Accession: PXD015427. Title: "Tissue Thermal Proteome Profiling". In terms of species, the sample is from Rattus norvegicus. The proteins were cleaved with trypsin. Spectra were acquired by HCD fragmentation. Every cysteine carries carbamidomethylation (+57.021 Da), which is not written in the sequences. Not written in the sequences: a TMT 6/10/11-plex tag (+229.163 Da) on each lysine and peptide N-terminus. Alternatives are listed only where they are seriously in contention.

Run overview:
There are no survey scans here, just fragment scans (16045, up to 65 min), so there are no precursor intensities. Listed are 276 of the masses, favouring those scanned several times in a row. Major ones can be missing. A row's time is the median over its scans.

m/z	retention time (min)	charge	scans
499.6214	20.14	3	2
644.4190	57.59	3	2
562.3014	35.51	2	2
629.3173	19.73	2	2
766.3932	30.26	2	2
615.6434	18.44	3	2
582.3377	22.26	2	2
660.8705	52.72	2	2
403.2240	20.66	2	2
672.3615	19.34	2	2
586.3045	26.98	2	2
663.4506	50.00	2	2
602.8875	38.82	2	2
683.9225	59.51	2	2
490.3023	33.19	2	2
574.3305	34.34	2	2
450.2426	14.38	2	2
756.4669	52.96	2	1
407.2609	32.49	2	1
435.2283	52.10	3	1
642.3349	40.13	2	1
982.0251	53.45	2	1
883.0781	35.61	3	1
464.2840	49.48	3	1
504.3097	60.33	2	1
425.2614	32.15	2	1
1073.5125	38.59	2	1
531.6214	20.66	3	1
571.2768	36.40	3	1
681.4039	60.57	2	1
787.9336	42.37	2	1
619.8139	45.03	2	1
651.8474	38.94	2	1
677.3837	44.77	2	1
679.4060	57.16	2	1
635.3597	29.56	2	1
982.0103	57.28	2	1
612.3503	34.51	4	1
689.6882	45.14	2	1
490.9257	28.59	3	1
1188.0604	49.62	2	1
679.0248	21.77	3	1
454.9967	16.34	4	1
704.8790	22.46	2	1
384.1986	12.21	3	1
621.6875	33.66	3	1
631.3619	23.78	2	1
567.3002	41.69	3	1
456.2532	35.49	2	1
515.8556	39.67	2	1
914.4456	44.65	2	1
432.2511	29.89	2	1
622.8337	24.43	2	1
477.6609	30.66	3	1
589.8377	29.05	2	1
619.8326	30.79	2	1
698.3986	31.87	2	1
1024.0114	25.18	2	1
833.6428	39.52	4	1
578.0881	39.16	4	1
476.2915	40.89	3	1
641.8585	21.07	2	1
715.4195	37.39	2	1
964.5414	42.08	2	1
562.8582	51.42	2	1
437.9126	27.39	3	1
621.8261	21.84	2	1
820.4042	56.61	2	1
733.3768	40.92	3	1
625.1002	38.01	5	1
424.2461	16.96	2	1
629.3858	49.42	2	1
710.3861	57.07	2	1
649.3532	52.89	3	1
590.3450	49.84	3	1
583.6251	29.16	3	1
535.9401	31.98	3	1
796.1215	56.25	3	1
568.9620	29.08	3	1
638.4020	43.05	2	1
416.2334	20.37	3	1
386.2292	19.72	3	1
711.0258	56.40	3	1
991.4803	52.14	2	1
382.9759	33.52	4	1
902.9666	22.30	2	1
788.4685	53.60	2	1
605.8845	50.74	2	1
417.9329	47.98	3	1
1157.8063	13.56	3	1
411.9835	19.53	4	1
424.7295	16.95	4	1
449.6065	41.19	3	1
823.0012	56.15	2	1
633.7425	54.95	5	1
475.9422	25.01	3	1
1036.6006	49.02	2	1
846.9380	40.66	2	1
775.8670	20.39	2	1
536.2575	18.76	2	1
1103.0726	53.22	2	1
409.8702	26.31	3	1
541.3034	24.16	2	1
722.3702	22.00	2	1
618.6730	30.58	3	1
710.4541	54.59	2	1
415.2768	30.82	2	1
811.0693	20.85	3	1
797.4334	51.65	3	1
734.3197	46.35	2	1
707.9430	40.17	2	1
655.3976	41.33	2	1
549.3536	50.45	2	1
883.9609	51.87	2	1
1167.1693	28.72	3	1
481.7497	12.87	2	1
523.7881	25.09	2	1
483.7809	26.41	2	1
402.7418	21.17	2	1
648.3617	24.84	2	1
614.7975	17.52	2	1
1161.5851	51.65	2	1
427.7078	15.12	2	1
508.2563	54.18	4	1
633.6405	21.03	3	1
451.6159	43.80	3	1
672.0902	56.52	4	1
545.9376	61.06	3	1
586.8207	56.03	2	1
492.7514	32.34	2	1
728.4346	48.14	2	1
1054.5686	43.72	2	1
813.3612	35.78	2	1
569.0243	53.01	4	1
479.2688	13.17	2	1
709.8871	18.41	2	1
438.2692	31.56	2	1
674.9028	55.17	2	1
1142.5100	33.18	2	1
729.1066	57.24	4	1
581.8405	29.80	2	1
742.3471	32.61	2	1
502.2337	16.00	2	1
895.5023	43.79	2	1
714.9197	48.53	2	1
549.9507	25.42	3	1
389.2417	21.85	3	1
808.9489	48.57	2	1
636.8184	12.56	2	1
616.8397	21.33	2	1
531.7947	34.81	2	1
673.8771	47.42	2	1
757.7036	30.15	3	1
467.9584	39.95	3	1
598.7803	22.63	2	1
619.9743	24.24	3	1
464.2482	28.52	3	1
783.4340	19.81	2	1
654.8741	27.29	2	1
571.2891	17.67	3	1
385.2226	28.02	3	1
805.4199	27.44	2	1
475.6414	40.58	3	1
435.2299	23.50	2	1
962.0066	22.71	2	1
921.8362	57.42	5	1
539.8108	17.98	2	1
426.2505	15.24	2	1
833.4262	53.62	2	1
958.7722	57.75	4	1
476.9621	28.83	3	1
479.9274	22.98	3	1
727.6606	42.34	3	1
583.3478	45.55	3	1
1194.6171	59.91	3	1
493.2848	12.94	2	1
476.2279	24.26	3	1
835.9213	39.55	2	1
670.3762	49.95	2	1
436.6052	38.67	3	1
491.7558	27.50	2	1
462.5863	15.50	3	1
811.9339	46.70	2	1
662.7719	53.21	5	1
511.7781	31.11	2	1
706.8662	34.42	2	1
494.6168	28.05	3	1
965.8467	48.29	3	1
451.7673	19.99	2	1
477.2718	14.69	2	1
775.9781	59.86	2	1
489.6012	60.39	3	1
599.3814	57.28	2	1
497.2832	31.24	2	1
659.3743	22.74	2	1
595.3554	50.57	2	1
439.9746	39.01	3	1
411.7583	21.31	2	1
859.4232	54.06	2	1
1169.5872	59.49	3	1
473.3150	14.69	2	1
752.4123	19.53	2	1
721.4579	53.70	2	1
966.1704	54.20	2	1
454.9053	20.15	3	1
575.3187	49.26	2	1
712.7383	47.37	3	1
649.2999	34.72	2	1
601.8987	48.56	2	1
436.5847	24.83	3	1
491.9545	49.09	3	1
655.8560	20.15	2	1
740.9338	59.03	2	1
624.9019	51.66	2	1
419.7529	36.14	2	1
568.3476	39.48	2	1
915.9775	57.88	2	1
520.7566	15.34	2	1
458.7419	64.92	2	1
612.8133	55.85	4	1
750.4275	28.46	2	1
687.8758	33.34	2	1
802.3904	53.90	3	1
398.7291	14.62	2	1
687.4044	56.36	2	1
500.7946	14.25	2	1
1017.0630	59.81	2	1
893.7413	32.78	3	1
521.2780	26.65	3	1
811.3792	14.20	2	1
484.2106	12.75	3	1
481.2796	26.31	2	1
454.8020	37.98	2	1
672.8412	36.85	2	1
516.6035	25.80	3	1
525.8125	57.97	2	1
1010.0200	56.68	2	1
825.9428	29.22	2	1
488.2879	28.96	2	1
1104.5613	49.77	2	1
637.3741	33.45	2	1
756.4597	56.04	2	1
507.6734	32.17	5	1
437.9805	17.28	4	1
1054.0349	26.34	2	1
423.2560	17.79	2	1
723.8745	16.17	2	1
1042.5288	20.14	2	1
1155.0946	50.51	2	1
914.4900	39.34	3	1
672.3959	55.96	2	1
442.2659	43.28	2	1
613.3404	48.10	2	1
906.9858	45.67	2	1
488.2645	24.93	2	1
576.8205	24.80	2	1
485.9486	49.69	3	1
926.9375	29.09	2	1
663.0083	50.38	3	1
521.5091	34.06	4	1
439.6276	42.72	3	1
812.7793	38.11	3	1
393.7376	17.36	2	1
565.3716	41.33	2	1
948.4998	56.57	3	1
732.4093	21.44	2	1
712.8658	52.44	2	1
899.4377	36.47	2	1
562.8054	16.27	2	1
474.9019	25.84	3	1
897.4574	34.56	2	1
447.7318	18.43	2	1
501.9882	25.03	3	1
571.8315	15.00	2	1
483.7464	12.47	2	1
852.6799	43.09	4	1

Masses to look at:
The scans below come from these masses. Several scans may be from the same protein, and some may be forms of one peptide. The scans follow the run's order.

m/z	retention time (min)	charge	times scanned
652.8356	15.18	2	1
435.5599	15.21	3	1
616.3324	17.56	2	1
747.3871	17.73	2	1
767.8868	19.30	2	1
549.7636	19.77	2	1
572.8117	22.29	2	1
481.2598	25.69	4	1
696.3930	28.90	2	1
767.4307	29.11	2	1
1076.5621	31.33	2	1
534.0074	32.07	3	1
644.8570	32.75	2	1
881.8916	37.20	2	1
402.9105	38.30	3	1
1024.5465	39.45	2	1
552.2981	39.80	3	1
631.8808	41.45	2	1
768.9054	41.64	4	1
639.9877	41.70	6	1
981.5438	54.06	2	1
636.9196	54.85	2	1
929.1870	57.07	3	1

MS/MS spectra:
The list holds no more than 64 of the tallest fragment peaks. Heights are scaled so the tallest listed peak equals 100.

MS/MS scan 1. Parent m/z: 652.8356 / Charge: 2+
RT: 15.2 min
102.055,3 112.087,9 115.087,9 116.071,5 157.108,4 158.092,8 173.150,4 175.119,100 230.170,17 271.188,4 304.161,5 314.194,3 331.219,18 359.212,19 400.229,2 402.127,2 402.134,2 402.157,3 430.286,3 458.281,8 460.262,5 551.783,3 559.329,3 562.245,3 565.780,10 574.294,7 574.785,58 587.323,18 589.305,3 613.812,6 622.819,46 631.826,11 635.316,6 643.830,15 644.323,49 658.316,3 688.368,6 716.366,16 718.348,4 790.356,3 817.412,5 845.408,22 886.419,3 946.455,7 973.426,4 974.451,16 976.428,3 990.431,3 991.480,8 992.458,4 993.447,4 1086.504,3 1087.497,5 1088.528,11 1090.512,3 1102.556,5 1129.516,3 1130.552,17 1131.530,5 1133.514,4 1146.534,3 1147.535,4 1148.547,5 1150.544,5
Explained peaks:
175.119: y1
331.219: y2
460.262: y3
589.305: y4
718.348: y5
946.455: y7
359.212: b1
458.281: b2
587.323: b3
716.366: b4
845.408: b5
974.451: b6
1130.552: b7
565.780: b7++
157.108: y1-H2O
158.092: y1-NH3
314.194: y2-NH3
430.286: a2
559.329: a3
688.368: a4
817.412: a5
1102.556: a7
643.830: prec-H2O++
644.323: prec-NH3++
102.055: immonium E
112.087: immonium R-NH3
230.170: cleaved tag
First choice: EVEEEERR, almost certain, 98%

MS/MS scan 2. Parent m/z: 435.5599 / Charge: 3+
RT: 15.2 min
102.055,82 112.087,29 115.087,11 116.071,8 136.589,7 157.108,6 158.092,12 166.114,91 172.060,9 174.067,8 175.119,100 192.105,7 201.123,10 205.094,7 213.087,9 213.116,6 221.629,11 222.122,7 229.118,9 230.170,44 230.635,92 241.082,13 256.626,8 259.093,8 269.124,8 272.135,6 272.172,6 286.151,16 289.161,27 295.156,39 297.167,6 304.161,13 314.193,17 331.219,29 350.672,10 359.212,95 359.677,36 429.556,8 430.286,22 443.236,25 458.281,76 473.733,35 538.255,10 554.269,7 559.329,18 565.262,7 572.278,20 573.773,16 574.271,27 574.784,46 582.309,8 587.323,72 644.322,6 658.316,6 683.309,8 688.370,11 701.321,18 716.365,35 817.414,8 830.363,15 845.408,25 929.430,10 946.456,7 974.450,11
The same neutral mass as scan 1, in a different charge state and at about the same time. Recurring here: scan 1's b2, b3, b4, b5, b6, y1, y2 and y7.
Explained peaks:
175.119: y1
331.219: y2
166.114: y2++
230.635: y3++
295.156: y4++
359.677: y5++
946.456: y7
473.733: y7++
359.212: b1
458.281: b2
587.323: b3
716.365: b4
845.408: b5
974.450: b6
157.108: y1-H2O
158.092: y1-NH3
314.193: y2-NH3
443.236: y3-NH3
221.629: y3-H2O++
222.122: y3-NH3++
572.278: y4-NH3
286.151: y4-H2O++
701.321: y5-NH3
350.672: y5-H2O++
830.363: y6-NH3
929.430: y7-NH3
430.286: a2
559.329: a3
688.370: a4
817.414: a5
429.556: prec-H2O+++
201.123: internal VE-CO
229.118: internal VE
241.082: internal EE-H2O
259.093: internal EE
102.055: immonium E
112.087: immonium R-NH3
230.170: cleaved tag
First choice: EVEEEERR, almost certain, 99%

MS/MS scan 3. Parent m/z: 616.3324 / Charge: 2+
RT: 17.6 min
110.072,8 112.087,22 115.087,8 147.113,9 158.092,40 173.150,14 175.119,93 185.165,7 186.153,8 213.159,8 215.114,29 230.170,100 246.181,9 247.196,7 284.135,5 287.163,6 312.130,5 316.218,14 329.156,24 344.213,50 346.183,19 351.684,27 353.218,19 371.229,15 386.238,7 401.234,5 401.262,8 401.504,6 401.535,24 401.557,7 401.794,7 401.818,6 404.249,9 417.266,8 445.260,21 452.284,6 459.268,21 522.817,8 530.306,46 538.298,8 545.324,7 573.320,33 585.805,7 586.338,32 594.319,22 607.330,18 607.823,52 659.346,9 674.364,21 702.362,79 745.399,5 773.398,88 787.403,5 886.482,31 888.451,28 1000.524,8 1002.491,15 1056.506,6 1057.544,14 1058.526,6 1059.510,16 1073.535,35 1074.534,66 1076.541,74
Explained peaks:
175.119: y1
346.183: y3
459.268: y4
530.306: y5
659.346: y6
787.403: y7
888.451: y8
344.213: b1
445.260: b2
573.320: b3
702.362: b4
773.398: b5
886.482: b6
1000.524: b7
1057.544: b8
158.092: y1-NH3
215.114: y2-NH3
329.156: y3-NH3
316.218: a1
417.266: a2
545.324: a3
674.364: a4
745.399: a5
607.330: prec-H2O++
607.823: prec-NH3++
112.087: immonium R-NH3
230.170: cleaved tag
First choice: NTQEAINGR, almost certain, 99%

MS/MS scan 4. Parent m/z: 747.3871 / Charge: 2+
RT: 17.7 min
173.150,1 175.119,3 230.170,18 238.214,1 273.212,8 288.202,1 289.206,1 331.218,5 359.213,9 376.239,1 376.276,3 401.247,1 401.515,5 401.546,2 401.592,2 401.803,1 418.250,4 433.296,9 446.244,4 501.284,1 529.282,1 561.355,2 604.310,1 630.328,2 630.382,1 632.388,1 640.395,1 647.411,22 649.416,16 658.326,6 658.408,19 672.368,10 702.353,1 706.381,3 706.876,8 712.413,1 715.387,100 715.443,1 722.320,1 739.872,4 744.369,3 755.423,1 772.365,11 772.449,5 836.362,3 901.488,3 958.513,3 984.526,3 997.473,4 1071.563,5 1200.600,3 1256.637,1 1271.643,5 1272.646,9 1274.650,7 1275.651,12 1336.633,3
Explained peaks:
376.276: y1
433.296: y2
561.355: y3
658.408: y4
772.449: y5
901.488: y6
359.213: b1
446.244: b2
722.320: b4
836.362: b5
640.395: y4-H2O
755.423: y5-NH3
984.526: y7-CH4SO
1071.563: y8-CH4SO
529.282: b3-CH4SO
658.326: b4-CH4SO
772.365: b5-CH4SO
997.473: b7-CH4SO
331.218: a1
418.250: a2
715.387: prec-CH4SO++
230.170: cleaved tag
First choice: ESM[+15.9949]ENPQGK, almost certain, 99%

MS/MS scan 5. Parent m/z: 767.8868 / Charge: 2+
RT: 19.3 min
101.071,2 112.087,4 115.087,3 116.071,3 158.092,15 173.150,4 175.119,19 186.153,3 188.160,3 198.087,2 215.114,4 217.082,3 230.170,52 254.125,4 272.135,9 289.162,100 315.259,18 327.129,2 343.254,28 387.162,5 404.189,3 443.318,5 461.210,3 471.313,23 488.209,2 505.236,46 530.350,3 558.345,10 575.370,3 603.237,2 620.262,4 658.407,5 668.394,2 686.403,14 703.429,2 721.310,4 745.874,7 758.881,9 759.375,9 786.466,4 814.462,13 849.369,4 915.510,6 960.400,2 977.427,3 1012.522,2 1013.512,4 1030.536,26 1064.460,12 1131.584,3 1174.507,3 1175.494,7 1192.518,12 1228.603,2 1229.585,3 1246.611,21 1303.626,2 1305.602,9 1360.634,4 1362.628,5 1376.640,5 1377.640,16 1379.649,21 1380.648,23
Explained peaks:
175.119: y1
289.162: y3
404.189: y4
505.236: y5
620.262: y6
721.310: y7
849.369: y8
977.427: y9
1064.460: y10
1192.518: y11
343.254: b1
471.313: b2
558.345: b3
686.403: b4
814.462: b5
915.510: b6
1030.536: b7
1131.584: b8
1246.611: b9
1303.626: b10
158.092: y1-NH3
215.114: y2-NH3
272.135: y3-NH3
387.162: y4-NH3
488.209: y5-NH3
603.237: y6-NH3
960.400: y9-NH3
1174.507: y11-H2O
1175.494: y11-NH3
668.394: b4-H2O
1012.522: b7-H2O
1013.512: b7-NH3
1228.603: b9-H2O
1229.585: b9-NH3
315.259: a1
443.318: a2
530.350: a3
658.407: a4
786.466: a5
758.881: prec-H2O++
759.375: prec-NH3++
217.082: internal TD
101.071: immonium Q
112.087: immonium R-NH3
230.170: cleaved tag
First choice: LQSQQTDTDGGR, almost certain, 99%

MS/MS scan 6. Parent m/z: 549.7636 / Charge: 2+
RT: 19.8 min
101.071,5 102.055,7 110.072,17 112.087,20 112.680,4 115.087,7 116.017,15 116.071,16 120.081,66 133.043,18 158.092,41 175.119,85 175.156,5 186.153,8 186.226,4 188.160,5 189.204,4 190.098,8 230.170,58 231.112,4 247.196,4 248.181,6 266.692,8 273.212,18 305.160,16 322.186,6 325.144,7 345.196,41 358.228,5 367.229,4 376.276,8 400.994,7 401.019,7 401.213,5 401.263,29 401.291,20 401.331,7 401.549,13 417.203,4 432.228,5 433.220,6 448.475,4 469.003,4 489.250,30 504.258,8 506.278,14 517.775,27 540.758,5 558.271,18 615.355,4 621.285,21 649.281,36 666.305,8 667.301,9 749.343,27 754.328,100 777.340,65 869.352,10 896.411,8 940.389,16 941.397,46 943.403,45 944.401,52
Explained peaks:
175.119: y1
322.186: y2
667.301: y5
754.328: y6
345.196: b1
432.228: b2
489.250: b3
649.281: b4
777.340: b5
158.092: y1-NH3
305.160: y2-NH3
433.220: y3-NH3
621.285: a4
749.343: a5
540.758: prec-H2O++
101.071: immonium Q
112.087: immonium R-NH3
120.081: immonium F
133.043: immonium C(cam)
230.170: cleaved tag
First choice: DSGCQFR, almost certain, 99%

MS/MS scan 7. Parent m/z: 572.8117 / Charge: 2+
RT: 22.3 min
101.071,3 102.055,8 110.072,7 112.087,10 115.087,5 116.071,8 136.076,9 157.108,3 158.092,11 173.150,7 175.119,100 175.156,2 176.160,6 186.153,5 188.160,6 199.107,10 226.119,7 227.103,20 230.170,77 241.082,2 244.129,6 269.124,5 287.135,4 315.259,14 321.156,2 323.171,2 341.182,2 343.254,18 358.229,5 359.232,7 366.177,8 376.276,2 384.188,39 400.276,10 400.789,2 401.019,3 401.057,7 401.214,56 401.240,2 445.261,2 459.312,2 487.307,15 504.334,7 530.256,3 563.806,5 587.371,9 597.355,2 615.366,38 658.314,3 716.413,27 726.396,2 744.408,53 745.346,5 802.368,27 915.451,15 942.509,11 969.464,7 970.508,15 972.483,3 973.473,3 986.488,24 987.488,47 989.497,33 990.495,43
Explained peaks:
175.119: y1
401.214: y3
530.256: y4
658.314: y5
745.346: y6
802.368: y7
343.254: b1
400.276: b2
487.307: b3
615.366: b4
744.408: b5
970.508: b7
157.108: y1-H2O
158.092: y1-NH3
287.135: y2-NH3
384.188: y3-NH3
597.355: b4-H2O
726.396: b5-H2O
315.259: a1
459.312: a3
587.371: a4
716.413: a5
942.509: a7
563.806: prec-H2O++
199.107: internal EP-CO
227.103: internal EP
101.071: immonium Q
102.055: immonium E
112.087: immonium R-NH3
230.170: cleaved tag
First choice: LGSQEPER, almost certain, 99%

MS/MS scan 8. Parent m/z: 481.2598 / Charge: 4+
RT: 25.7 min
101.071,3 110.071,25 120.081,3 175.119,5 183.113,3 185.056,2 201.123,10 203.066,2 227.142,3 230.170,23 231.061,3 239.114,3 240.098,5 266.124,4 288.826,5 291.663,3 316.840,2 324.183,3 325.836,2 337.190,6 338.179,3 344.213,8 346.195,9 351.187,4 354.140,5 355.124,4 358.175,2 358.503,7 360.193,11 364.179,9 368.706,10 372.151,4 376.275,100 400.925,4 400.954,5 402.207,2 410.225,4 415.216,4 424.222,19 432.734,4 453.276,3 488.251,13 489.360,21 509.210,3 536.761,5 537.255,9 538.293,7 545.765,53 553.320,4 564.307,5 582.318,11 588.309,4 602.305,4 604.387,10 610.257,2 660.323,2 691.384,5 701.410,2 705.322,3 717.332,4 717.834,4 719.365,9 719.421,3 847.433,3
Explained peaks:
376.275: y1
489.360: y2
604.387: y3
538.293: y7++
344.213: b1
582.318: b3
291.663: b3++
360.193: b4++
847.433: b5
424.222: b5++
488.251: b6++
325.836: b6+++
545.765: b7++
364.179: b7+++
602.305: b8++
717.332: b10++
564.307: b3-H2O
351.187: b4-H2O++
415.216: b5-H2O++
536.761: b7-H2O++
537.255: b7-NH3++
453.276: a2
203.066: internal DD-CO
231.061: internal DD
239.114: internal HT
266.124: internal HQ
372.151: internal QQD
509.210: internal HQQD
101.071: immonium Q
110.071: immonium H
230.170: cleaved tag
717.834: b10++ M+1
First choice: NHTHQQDIDDLK, about even, 50%; or NHTHQQDLDDLK, about even, 50%
The I/L forms fit the peaks equally well.

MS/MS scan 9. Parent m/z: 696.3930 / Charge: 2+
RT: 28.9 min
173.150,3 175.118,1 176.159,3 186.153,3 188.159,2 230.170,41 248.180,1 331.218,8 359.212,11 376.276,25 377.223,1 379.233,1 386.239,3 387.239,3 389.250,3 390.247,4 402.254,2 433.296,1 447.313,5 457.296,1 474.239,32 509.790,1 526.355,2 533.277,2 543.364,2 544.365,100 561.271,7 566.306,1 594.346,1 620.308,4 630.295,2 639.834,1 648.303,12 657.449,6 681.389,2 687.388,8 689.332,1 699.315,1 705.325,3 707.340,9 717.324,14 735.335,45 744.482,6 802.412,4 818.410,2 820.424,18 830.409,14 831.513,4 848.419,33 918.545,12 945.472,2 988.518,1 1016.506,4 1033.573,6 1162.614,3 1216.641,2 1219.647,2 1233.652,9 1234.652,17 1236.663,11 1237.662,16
Explained peaks:
376.276: y1
447.313: y2
544.365: y3
657.449: y4
744.482: y5
831.513: y6
918.545: y7
1033.573: y8
359.212: b1
474.239: b2
561.271: b3
648.303: b4
735.335: b5
848.419: b6
945.472: b7
1016.506: b8
526.355: y3-H2O
630.295: b4-H2O
717.324: b5-H2O
830.409: b6-H2O
331.218: a1
533.277: a3
620.308: a4
707.340: a5
820.424: a6
988.518: a8
687.388: prec-H2O++
230.170: cleaved tag
First choice: EDSSSIPAK, almost certain, 99%

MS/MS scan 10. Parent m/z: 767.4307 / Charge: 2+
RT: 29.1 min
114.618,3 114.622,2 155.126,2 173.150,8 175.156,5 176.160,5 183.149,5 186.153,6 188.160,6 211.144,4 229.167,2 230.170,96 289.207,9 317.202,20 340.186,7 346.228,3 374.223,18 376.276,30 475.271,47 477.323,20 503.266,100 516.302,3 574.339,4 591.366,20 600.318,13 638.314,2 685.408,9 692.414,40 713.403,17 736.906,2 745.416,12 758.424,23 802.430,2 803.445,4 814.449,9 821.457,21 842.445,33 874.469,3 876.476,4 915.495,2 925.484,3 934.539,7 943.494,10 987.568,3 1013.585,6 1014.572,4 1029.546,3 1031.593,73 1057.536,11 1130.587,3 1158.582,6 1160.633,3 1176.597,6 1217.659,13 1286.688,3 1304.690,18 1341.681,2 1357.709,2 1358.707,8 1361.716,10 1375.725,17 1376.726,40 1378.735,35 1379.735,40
Explained peaks:
376.276: y1
477.323: y2
591.366: y3
692.414: y4
821.457: y5
934.539: y6
1031.593: y7
516.302: y7++
1160.633: y8
1217.659: y9
317.202: b1
374.223: b2
503.266: b3
600.318: b4
713.403: b5
842.445: b6
943.494: b7
1057.536: b8
1158.582: b9
574.339: y3-NH3
803.445: y5-H2O
1013.585: y7-H2O
1014.572: y7-NH3
925.484: b7-H2O
289.207: a1
346.228: a2
475.271: a3
685.408: a5
814.449: a6
915.495: a7
1029.546: a8
1130.587: a9
758.424: prec-H2O++
183.149: internal PL-CO
211.144: internal PL
340.186: internal EPL
230.170: cleaved tag
First choice: SGEPLETNTK, almost certain, 99%

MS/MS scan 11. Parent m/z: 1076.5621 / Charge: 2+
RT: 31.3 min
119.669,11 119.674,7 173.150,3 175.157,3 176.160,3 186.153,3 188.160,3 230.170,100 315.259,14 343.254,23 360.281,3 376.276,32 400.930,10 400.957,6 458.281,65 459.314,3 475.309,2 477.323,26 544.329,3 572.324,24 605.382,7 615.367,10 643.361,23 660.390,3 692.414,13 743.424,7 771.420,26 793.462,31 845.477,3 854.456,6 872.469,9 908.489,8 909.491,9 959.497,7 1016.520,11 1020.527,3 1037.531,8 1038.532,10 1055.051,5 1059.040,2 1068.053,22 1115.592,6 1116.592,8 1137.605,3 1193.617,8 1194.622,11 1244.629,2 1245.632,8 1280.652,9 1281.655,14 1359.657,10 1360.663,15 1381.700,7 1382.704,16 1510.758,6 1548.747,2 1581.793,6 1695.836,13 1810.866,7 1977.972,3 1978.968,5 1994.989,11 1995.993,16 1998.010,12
Explained peaks:
376.276: y1
477.323: y2
605.382: y3
692.414: y4
793.462: y5
908.489: y6
1037.531: y7
1193.617: y9
1280.652: y10
1381.700: y11
343.254: b1
458.281: b2
572.324: b3
643.361: b4
771.420: b5
872.469: b6
959.497: b7
1016.520: b8
1115.592: b9
1244.629: b10
1359.657: b11
459.314: y2-H2O
854.456: b6-H2O
315.259: a1
544.329: a3
615.367: a4
743.424: a5
1068.053: prec-NH3++
230.170: cleaved tag
1038.532: y7 M+1
1116.592: b9 M+1
1194.622: y9 M+1
1281.655: y10 M+1
1360.663: b11 M+1
First choice: LDNAQTSGVEDTSQTK, almost certain, 99%

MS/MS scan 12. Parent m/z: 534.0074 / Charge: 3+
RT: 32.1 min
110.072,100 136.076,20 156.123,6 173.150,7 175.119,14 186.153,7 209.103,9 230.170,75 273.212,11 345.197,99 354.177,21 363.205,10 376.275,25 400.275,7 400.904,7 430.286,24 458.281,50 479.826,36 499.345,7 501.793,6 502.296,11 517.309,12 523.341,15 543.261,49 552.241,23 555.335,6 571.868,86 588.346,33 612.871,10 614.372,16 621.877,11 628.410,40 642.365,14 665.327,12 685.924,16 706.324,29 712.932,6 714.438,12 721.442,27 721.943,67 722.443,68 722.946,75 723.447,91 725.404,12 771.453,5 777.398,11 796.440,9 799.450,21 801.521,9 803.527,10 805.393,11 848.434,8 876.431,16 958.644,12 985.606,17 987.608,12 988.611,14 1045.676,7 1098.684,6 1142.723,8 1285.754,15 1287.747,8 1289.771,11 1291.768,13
Explained peaks:
376.275: y1
958.644: y4
479.826: y4++
1045.676: y5
523.341: y5++
1142.723: y6
571.868: y6++
628.410: y7++
345.197: b1
458.281: b2
555.335: b3
642.365: b4
612.871: b7++
430.286: a2
614.372: a4
230.170: cleaved tag
First choice: DLPSPQKK, almost certain, 99%

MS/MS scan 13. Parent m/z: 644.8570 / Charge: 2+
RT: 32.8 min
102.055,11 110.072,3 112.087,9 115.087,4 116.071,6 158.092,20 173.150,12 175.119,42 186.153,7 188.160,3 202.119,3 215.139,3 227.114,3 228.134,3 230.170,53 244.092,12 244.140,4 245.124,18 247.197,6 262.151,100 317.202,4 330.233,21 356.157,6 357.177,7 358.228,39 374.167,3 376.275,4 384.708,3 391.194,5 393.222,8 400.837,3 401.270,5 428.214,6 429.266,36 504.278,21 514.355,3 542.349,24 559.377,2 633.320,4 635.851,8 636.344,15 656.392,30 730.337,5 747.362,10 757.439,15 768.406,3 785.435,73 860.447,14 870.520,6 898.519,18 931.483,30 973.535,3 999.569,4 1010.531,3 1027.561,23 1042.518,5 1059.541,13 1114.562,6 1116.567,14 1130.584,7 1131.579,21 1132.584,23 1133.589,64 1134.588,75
Explained peaks:
175.119: y1
262.151: y2
391.194: y3
504.278: y4
633.320: y5
747.362: y6
860.447: y7
931.483: y8
358.228: b1
429.266: b2
542.349: b3
656.392: b4
785.435: b5
898.519: b6
1027.561: b7
158.092: y1-NH3
244.140: y2-H2O
245.124: y2-NH3
374.167: y3-NH3
730.337: y6-NH3
768.406: b5-NH3
1010.531: b7-NH3
330.233: a1
401.270: a2
514.355: a3
757.439: a5
870.520: a6
999.569: a7
635.851: prec-H2O++
636.344: prec-NH3++
228.134: internal LN
244.092: internal NE
357.177: internal LNE
428.214: internal ALNE
102.055: immonium E
112.087: immonium R-NH3
230.170: cleaved tag
First choice: QALNEIESR, almost certain, 99%

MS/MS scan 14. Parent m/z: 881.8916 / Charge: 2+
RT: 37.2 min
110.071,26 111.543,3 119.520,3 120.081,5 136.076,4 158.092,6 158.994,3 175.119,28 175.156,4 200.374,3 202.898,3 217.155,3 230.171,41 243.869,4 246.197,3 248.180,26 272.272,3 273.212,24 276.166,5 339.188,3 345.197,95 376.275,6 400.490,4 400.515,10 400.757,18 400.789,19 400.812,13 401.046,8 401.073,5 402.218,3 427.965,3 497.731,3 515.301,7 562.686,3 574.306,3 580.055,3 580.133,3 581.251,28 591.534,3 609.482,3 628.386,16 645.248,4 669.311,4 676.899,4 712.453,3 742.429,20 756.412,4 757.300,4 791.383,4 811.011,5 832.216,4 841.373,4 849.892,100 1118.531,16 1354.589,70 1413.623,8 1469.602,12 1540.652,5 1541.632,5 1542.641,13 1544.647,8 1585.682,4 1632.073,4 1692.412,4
Explained peaks:
175.119: y1
645.248: y4
345.197: b1
402.218: b2
515.301: b3
628.386: b4
742.429: b5
1118.531: b8
158.092: y1-NH3
581.251: y4-CH4SO
1354.589: y11-CH4SO
849.892: prec-CH4SO++
136.076: immonium Y
230.171: cleaved tag
First choice: N[+0.9840]GLLNCTDCYM[+15.9949]R, almost certain, 99%

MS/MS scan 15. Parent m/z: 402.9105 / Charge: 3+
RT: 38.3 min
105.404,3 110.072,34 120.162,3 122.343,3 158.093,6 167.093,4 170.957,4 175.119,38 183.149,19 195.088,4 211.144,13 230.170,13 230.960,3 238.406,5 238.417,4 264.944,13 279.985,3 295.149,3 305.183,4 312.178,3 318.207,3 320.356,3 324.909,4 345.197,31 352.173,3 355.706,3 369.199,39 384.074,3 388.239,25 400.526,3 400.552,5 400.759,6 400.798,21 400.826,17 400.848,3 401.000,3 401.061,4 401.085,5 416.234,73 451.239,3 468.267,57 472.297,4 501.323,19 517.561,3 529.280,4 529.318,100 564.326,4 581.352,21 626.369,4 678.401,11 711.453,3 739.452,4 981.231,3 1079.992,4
Explained peaks:
175.119: y1
312.178: y2
369.199: y3
468.267: y4
581.352: y5
626.369: b4
739.452: b5
158.093: y1-NH3
295.149: y2-NH3
352.173: y3-NH3
451.239: y4-NH3
564.326: y5-NH3
110.072: immonium H
230.170: cleaved tag
First choice: GIPELVGHR, highly likely, 90%; or GIEPLVGHR, less likely, 5%
The order of two neighbouring residues is in doubt.

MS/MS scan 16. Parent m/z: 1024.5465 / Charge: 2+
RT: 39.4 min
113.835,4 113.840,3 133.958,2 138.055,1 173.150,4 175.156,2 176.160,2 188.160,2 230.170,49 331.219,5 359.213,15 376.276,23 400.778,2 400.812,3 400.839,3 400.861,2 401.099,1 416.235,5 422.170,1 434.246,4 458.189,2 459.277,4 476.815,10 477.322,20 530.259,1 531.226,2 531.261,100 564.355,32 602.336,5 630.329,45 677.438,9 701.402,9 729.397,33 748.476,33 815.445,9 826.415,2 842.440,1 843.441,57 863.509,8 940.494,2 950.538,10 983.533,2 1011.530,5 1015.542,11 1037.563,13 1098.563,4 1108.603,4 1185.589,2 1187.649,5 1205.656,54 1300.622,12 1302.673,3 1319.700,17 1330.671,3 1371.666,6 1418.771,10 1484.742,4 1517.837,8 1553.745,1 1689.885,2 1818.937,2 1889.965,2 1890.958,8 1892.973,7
Explained peaks:
376.276: y1
477.322: y2
564.355: y3
677.438: y4
748.476: y5
863.509: y6
950.538: y7
1037.563: y8
1108.603: y9
1205.656: y10
1319.700: y11
1418.771: y12
1517.837: y13
1689.885: y15
359.213: b1
416.235: b2
531.261: b3
630.329: b4
729.397: b5
843.441: b6
940.494: b7
1011.530: b8
1098.563: b9
1185.589: b10
1300.622: b11
1371.666: b12
1484.742: b13
1187.649: y10-H2O
1302.673: y11-NH3
826.415: b6-NH3
331.219: a1
602.336: a4
701.402: a5
815.445: a6
983.533: a8
1015.542: prec-H2O++
458.189: internal PASSD
230.170: cleaved tag
First choice: EGDVVNPASSDALSTK, almost certain, 99%

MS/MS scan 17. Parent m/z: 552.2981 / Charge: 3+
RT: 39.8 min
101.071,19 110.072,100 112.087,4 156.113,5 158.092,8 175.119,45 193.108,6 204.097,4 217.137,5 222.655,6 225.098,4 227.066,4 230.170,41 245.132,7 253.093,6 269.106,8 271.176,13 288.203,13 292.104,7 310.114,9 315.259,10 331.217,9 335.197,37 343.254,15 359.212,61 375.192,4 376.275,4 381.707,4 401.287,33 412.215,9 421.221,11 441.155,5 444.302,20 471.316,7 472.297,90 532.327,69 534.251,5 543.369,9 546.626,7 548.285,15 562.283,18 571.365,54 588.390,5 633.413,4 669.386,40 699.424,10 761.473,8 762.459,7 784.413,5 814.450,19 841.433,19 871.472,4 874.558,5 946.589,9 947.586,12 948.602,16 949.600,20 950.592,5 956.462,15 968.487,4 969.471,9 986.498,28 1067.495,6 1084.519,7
Explained peaks:
175.119: y1
288.203: y2
401.287: y3
532.327: y4
669.386: y5
335.197: y5++
784.413: y6
841.433: y7
421.221: y7++
956.462: y8
1084.519: y9
359.212: b1
472.297: b2
571.365: b3
699.424: b4
814.450: b5
871.472: b6
986.498: b7
562.283: b8++
158.092: y1-NH3
271.176: y2-NH3
412.215: y7-H2O++
1067.495: y9-NH3
534.251: y9-NH3++
968.487: b7-H2O
969.471: b7-NH3
331.217: a1
444.302: a2
543.369: a3
546.626: prec-NH3+++
217.137: internal MI-CO
225.098: internal DH-CO
245.132: internal MI
253.093: internal DH
269.106: internal HM
310.114: internal GDH
441.155: internal GDHM
101.071: immonium Q
110.072: immonium H
112.087: immonium R-NH3
230.170: cleaved tag
First choice: EIVQDGDHMIIR, almost certain, 99%

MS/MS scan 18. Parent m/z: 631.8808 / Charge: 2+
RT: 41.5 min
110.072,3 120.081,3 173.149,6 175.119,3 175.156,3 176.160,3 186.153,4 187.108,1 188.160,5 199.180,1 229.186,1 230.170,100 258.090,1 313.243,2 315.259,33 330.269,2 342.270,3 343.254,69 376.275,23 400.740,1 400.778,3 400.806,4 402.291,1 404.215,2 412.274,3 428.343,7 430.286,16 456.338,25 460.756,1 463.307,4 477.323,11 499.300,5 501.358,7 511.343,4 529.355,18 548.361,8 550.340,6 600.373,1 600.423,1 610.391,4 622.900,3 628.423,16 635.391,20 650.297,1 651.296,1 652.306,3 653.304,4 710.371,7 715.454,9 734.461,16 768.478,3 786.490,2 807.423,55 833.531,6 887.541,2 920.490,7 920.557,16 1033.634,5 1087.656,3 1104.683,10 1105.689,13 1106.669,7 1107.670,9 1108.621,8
Explained peaks:
376.275: y1
463.307: y2
550.340: y3
710.371: y4
807.423: y5
404.215: y5++
460.756: y6++
343.254: b1
456.338: b2
315.259: a1
428.343: a2
230.170: cleaved tag
First choice: LLPCSSK, almost certain, 99%

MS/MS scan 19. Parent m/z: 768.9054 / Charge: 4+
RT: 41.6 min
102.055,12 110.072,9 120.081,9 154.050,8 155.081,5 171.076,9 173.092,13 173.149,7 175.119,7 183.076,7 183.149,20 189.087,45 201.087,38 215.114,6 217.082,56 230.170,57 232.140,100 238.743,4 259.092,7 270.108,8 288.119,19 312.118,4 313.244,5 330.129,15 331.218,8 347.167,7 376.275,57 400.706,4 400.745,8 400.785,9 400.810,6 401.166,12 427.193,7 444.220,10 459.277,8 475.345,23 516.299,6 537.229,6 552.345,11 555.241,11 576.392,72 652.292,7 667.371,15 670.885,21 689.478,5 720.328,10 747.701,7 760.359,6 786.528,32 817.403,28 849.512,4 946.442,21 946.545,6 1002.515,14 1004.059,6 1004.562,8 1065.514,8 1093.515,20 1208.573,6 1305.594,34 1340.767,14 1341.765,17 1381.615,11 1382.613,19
Explained peaks: none made
First choice: unidentified

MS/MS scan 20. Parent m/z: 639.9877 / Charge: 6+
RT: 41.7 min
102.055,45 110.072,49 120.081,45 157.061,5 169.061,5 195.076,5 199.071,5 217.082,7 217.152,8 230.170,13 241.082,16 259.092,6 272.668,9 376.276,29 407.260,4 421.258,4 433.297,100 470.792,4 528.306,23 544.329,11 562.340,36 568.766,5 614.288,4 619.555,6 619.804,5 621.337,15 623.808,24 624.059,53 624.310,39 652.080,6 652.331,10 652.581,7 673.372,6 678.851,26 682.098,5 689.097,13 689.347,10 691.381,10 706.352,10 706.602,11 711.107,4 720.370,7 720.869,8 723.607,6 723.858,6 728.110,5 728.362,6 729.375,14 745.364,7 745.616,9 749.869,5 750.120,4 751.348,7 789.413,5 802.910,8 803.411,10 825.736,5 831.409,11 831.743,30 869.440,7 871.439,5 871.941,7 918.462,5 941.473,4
Explained peaks:
376.276: y1
433.297: y2
217.152: y2++
562.340: y3
691.381: y4
421.258: b6++
470.792: b7++
528.306: b8++
621.337: b10++
678.851: b11++
729.375: b12++
802.910: b13++
871.439: b14++
831.409: b20+++
544.329: y3-H2O
272.668: y3-H2O++
673.372: y4-H2O
720.370: b12-H2O++
199.071: internal DT-H2O
217.082: internal DT
241.082: internal EE-H2O
259.092: internal EE
102.055: immonium E
110.072: immonium H
120.081: immonium F
230.170: cleaved tag
720.869: b12-H2O++ M+1
803.411: b13++ M+1
831.743: b20+++ M+1
871.941: b14++ M+1
First choice: RPGTSLVDADDTFHHQVRDDIFSSSEEEGK isolated at M+2, highly likely, 90%

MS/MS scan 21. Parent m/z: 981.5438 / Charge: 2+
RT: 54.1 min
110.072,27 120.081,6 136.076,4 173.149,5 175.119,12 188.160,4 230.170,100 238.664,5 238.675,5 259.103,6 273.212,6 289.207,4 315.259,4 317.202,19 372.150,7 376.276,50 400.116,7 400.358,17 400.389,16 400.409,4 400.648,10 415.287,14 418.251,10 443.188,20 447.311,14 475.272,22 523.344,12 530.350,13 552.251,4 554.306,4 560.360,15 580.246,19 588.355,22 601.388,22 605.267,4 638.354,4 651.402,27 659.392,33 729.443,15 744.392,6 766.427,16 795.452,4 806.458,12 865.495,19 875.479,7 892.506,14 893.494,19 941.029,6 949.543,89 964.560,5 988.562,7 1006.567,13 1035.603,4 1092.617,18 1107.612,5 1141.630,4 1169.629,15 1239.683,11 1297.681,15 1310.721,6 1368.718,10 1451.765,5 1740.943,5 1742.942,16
Explained peaks:
376.276: y1
447.311: y2
317.202: b1
418.251: b2
475.272: b3
588.355: b4
659.392: b5
806.458: b6
893.494: b7
1006.567: b8
1169.629: b9
1297.681: b10
1368.718: b11
530.350: y3-CH4SO
601.388: y4-CH4SO
729.443: y5-CH4SO
892.506: y6-CH4SO
1092.617: y8-CH4SO
1310.721: y10-CH4SO
875.479: b7-H2O
988.562: b8-H2O
1451.765: b12-CH4SO
289.207: a1
560.360: a4
865.495: a7
949.543: prec-CH4SO++
120.081: immonium F
136.076: immonium Y
230.170: cleaved tag
First choice: STGLAFSLYQAM[+15.9949]AK, almost certain, 99%

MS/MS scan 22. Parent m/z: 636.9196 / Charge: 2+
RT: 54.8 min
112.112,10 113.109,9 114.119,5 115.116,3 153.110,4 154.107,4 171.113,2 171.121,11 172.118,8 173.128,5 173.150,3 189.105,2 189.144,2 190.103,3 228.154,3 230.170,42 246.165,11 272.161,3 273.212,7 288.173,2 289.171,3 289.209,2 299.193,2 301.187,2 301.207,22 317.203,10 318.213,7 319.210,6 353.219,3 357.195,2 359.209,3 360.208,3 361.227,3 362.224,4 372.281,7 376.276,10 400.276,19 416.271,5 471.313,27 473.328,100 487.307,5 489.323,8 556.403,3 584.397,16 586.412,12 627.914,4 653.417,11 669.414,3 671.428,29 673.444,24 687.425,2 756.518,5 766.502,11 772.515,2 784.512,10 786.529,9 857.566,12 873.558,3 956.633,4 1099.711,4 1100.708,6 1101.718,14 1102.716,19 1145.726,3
Explained peaks: none made
First choice: no confident match

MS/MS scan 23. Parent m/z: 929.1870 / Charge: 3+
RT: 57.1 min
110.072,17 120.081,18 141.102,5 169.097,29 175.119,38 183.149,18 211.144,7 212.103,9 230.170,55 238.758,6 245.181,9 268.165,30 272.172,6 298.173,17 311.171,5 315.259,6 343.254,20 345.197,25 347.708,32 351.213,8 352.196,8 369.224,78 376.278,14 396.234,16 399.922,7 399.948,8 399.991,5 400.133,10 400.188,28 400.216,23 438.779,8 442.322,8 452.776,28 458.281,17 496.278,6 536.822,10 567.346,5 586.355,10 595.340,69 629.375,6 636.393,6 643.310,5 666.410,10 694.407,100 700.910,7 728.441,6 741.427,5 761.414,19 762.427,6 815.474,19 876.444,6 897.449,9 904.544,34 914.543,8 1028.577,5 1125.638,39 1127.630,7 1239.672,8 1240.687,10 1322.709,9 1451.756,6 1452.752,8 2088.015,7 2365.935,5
Explained peaks:
175.119: y1
272.172: y2
369.224: y3
629.375: y5
728.441: y6
815.474: y7
914.543: y8
1125.638: y10
1239.672: y11
345.197: b1
458.281: b2
595.340: b3
298.173: b3++
694.407: b4
347.708: b4++
396.234: b5++
904.544: b6
452.776: b6++
536.822: b8++
586.355: b9++
351.213: y3-H2O
352.196: y3-NH3
1451.756: y13-CH4SO
567.346: a3
666.410: a4
141.102: internal PA-CO
169.097: internal PA
183.149: internal PI-CO
211.144: internal PI
212.103: internal NP
268.165: internal PAV
311.171: internal PNV
400.216: internal NVSV
496.278: internal PAVVE
643.310: internal PAVVEM[+15.9949]
110.072: immonium H
120.081: immonium F
230.170: cleaved tag
1452.752: y13-CH4SO M+1
First choice: DLHVPIPAVVEM[+15.9949]NPNVSVFIPPR, highly likely, 90%

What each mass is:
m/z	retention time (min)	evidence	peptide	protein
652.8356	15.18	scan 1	EVEEEERR	Limch1
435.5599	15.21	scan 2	EVEEEERR	Limch1
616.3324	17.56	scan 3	NTQEAINGR	Itih4
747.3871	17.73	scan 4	ESM[+15.9949]ENPQGK	Camsap2
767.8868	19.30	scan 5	LQSQQTDTDGGR	Wdr44
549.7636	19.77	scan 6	DSGCQFR	Camsap2
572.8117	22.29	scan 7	LGSQEPER	Rsf1
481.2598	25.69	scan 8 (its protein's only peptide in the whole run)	NHTHQQDIDDLK (I or L uncertain)	Max (rests on one peptide)
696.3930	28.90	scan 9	EDSSSIPAK	Rsf1
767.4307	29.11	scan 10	SGEPLETNTK	Igh-6
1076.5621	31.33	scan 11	LDNAQTSGVEDTSQTK	Rsf1
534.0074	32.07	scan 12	DLPSPQKK	Igh-6
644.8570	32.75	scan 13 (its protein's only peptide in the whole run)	QALNEIESR	Stx2 (rests on one peptide)
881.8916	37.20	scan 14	N[+0.9840]GLLNCTDCYM[+15.9949]R	Limch1
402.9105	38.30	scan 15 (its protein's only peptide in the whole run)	GIPELVGHR	Similar to novel protein (Predicted), isoform CRA_c (A6HF06) (rests on one peptide)
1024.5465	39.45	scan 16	EGDVVNPASSDALSTK	Wdr44
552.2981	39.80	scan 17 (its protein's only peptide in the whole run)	EIVQDGDHMIIR	Rbp1 (rests on one peptide)
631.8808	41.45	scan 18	LLPCSSK	Pigt
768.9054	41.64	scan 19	unknown	-
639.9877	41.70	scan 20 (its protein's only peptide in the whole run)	RPGTSLVDADDTFHHQVRDDIFSSSEEEGK isolated at M+2	Emd (rests on one peptide)
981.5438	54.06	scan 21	STGLAFSLYQAM[+15.9949]AK	Serpinh1
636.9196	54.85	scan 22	unknown	-
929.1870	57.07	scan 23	DLHVPIPAVVEM[+15.9949]NPNVSVFIPPR	Igh-6

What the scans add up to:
- Scans 1, 2 and 14: 2 peptides of LIM and calponin homology domains 1 (Limch1, A0A8I5XVC5). These scans cover residues 1283-1290 and 1540-1551 of its 1561 residues.
- Scans 4 and 6: 2 peptides of Calmodulin-regulated spectrin-associated protein 2 (Camsap2, D4AEC2). These scans cover residues 833-841 and 1385-1391 of its 1470 residues.
- Scans 5 and 16: 2 peptides of WD repeat-containing protein 44 (Wdr44, Q9R037). These scans cover residues 178-193 and 404-415 of its 908 residues.
- Scans 7, 9 and 11: 3 peptides of Remodeling and spacing factor 1 (Rsf1, D3ZGQ8). These scans cover residues 347-354, 473-481 and 687-702 of its 1448 residues.
- Scans 10, 12 and 23: 3 peptides of Igh-6 protein (Igh-6, Q569B3). These scans cover residues 240-262, 406-415 and 452-459 of its 617 residues.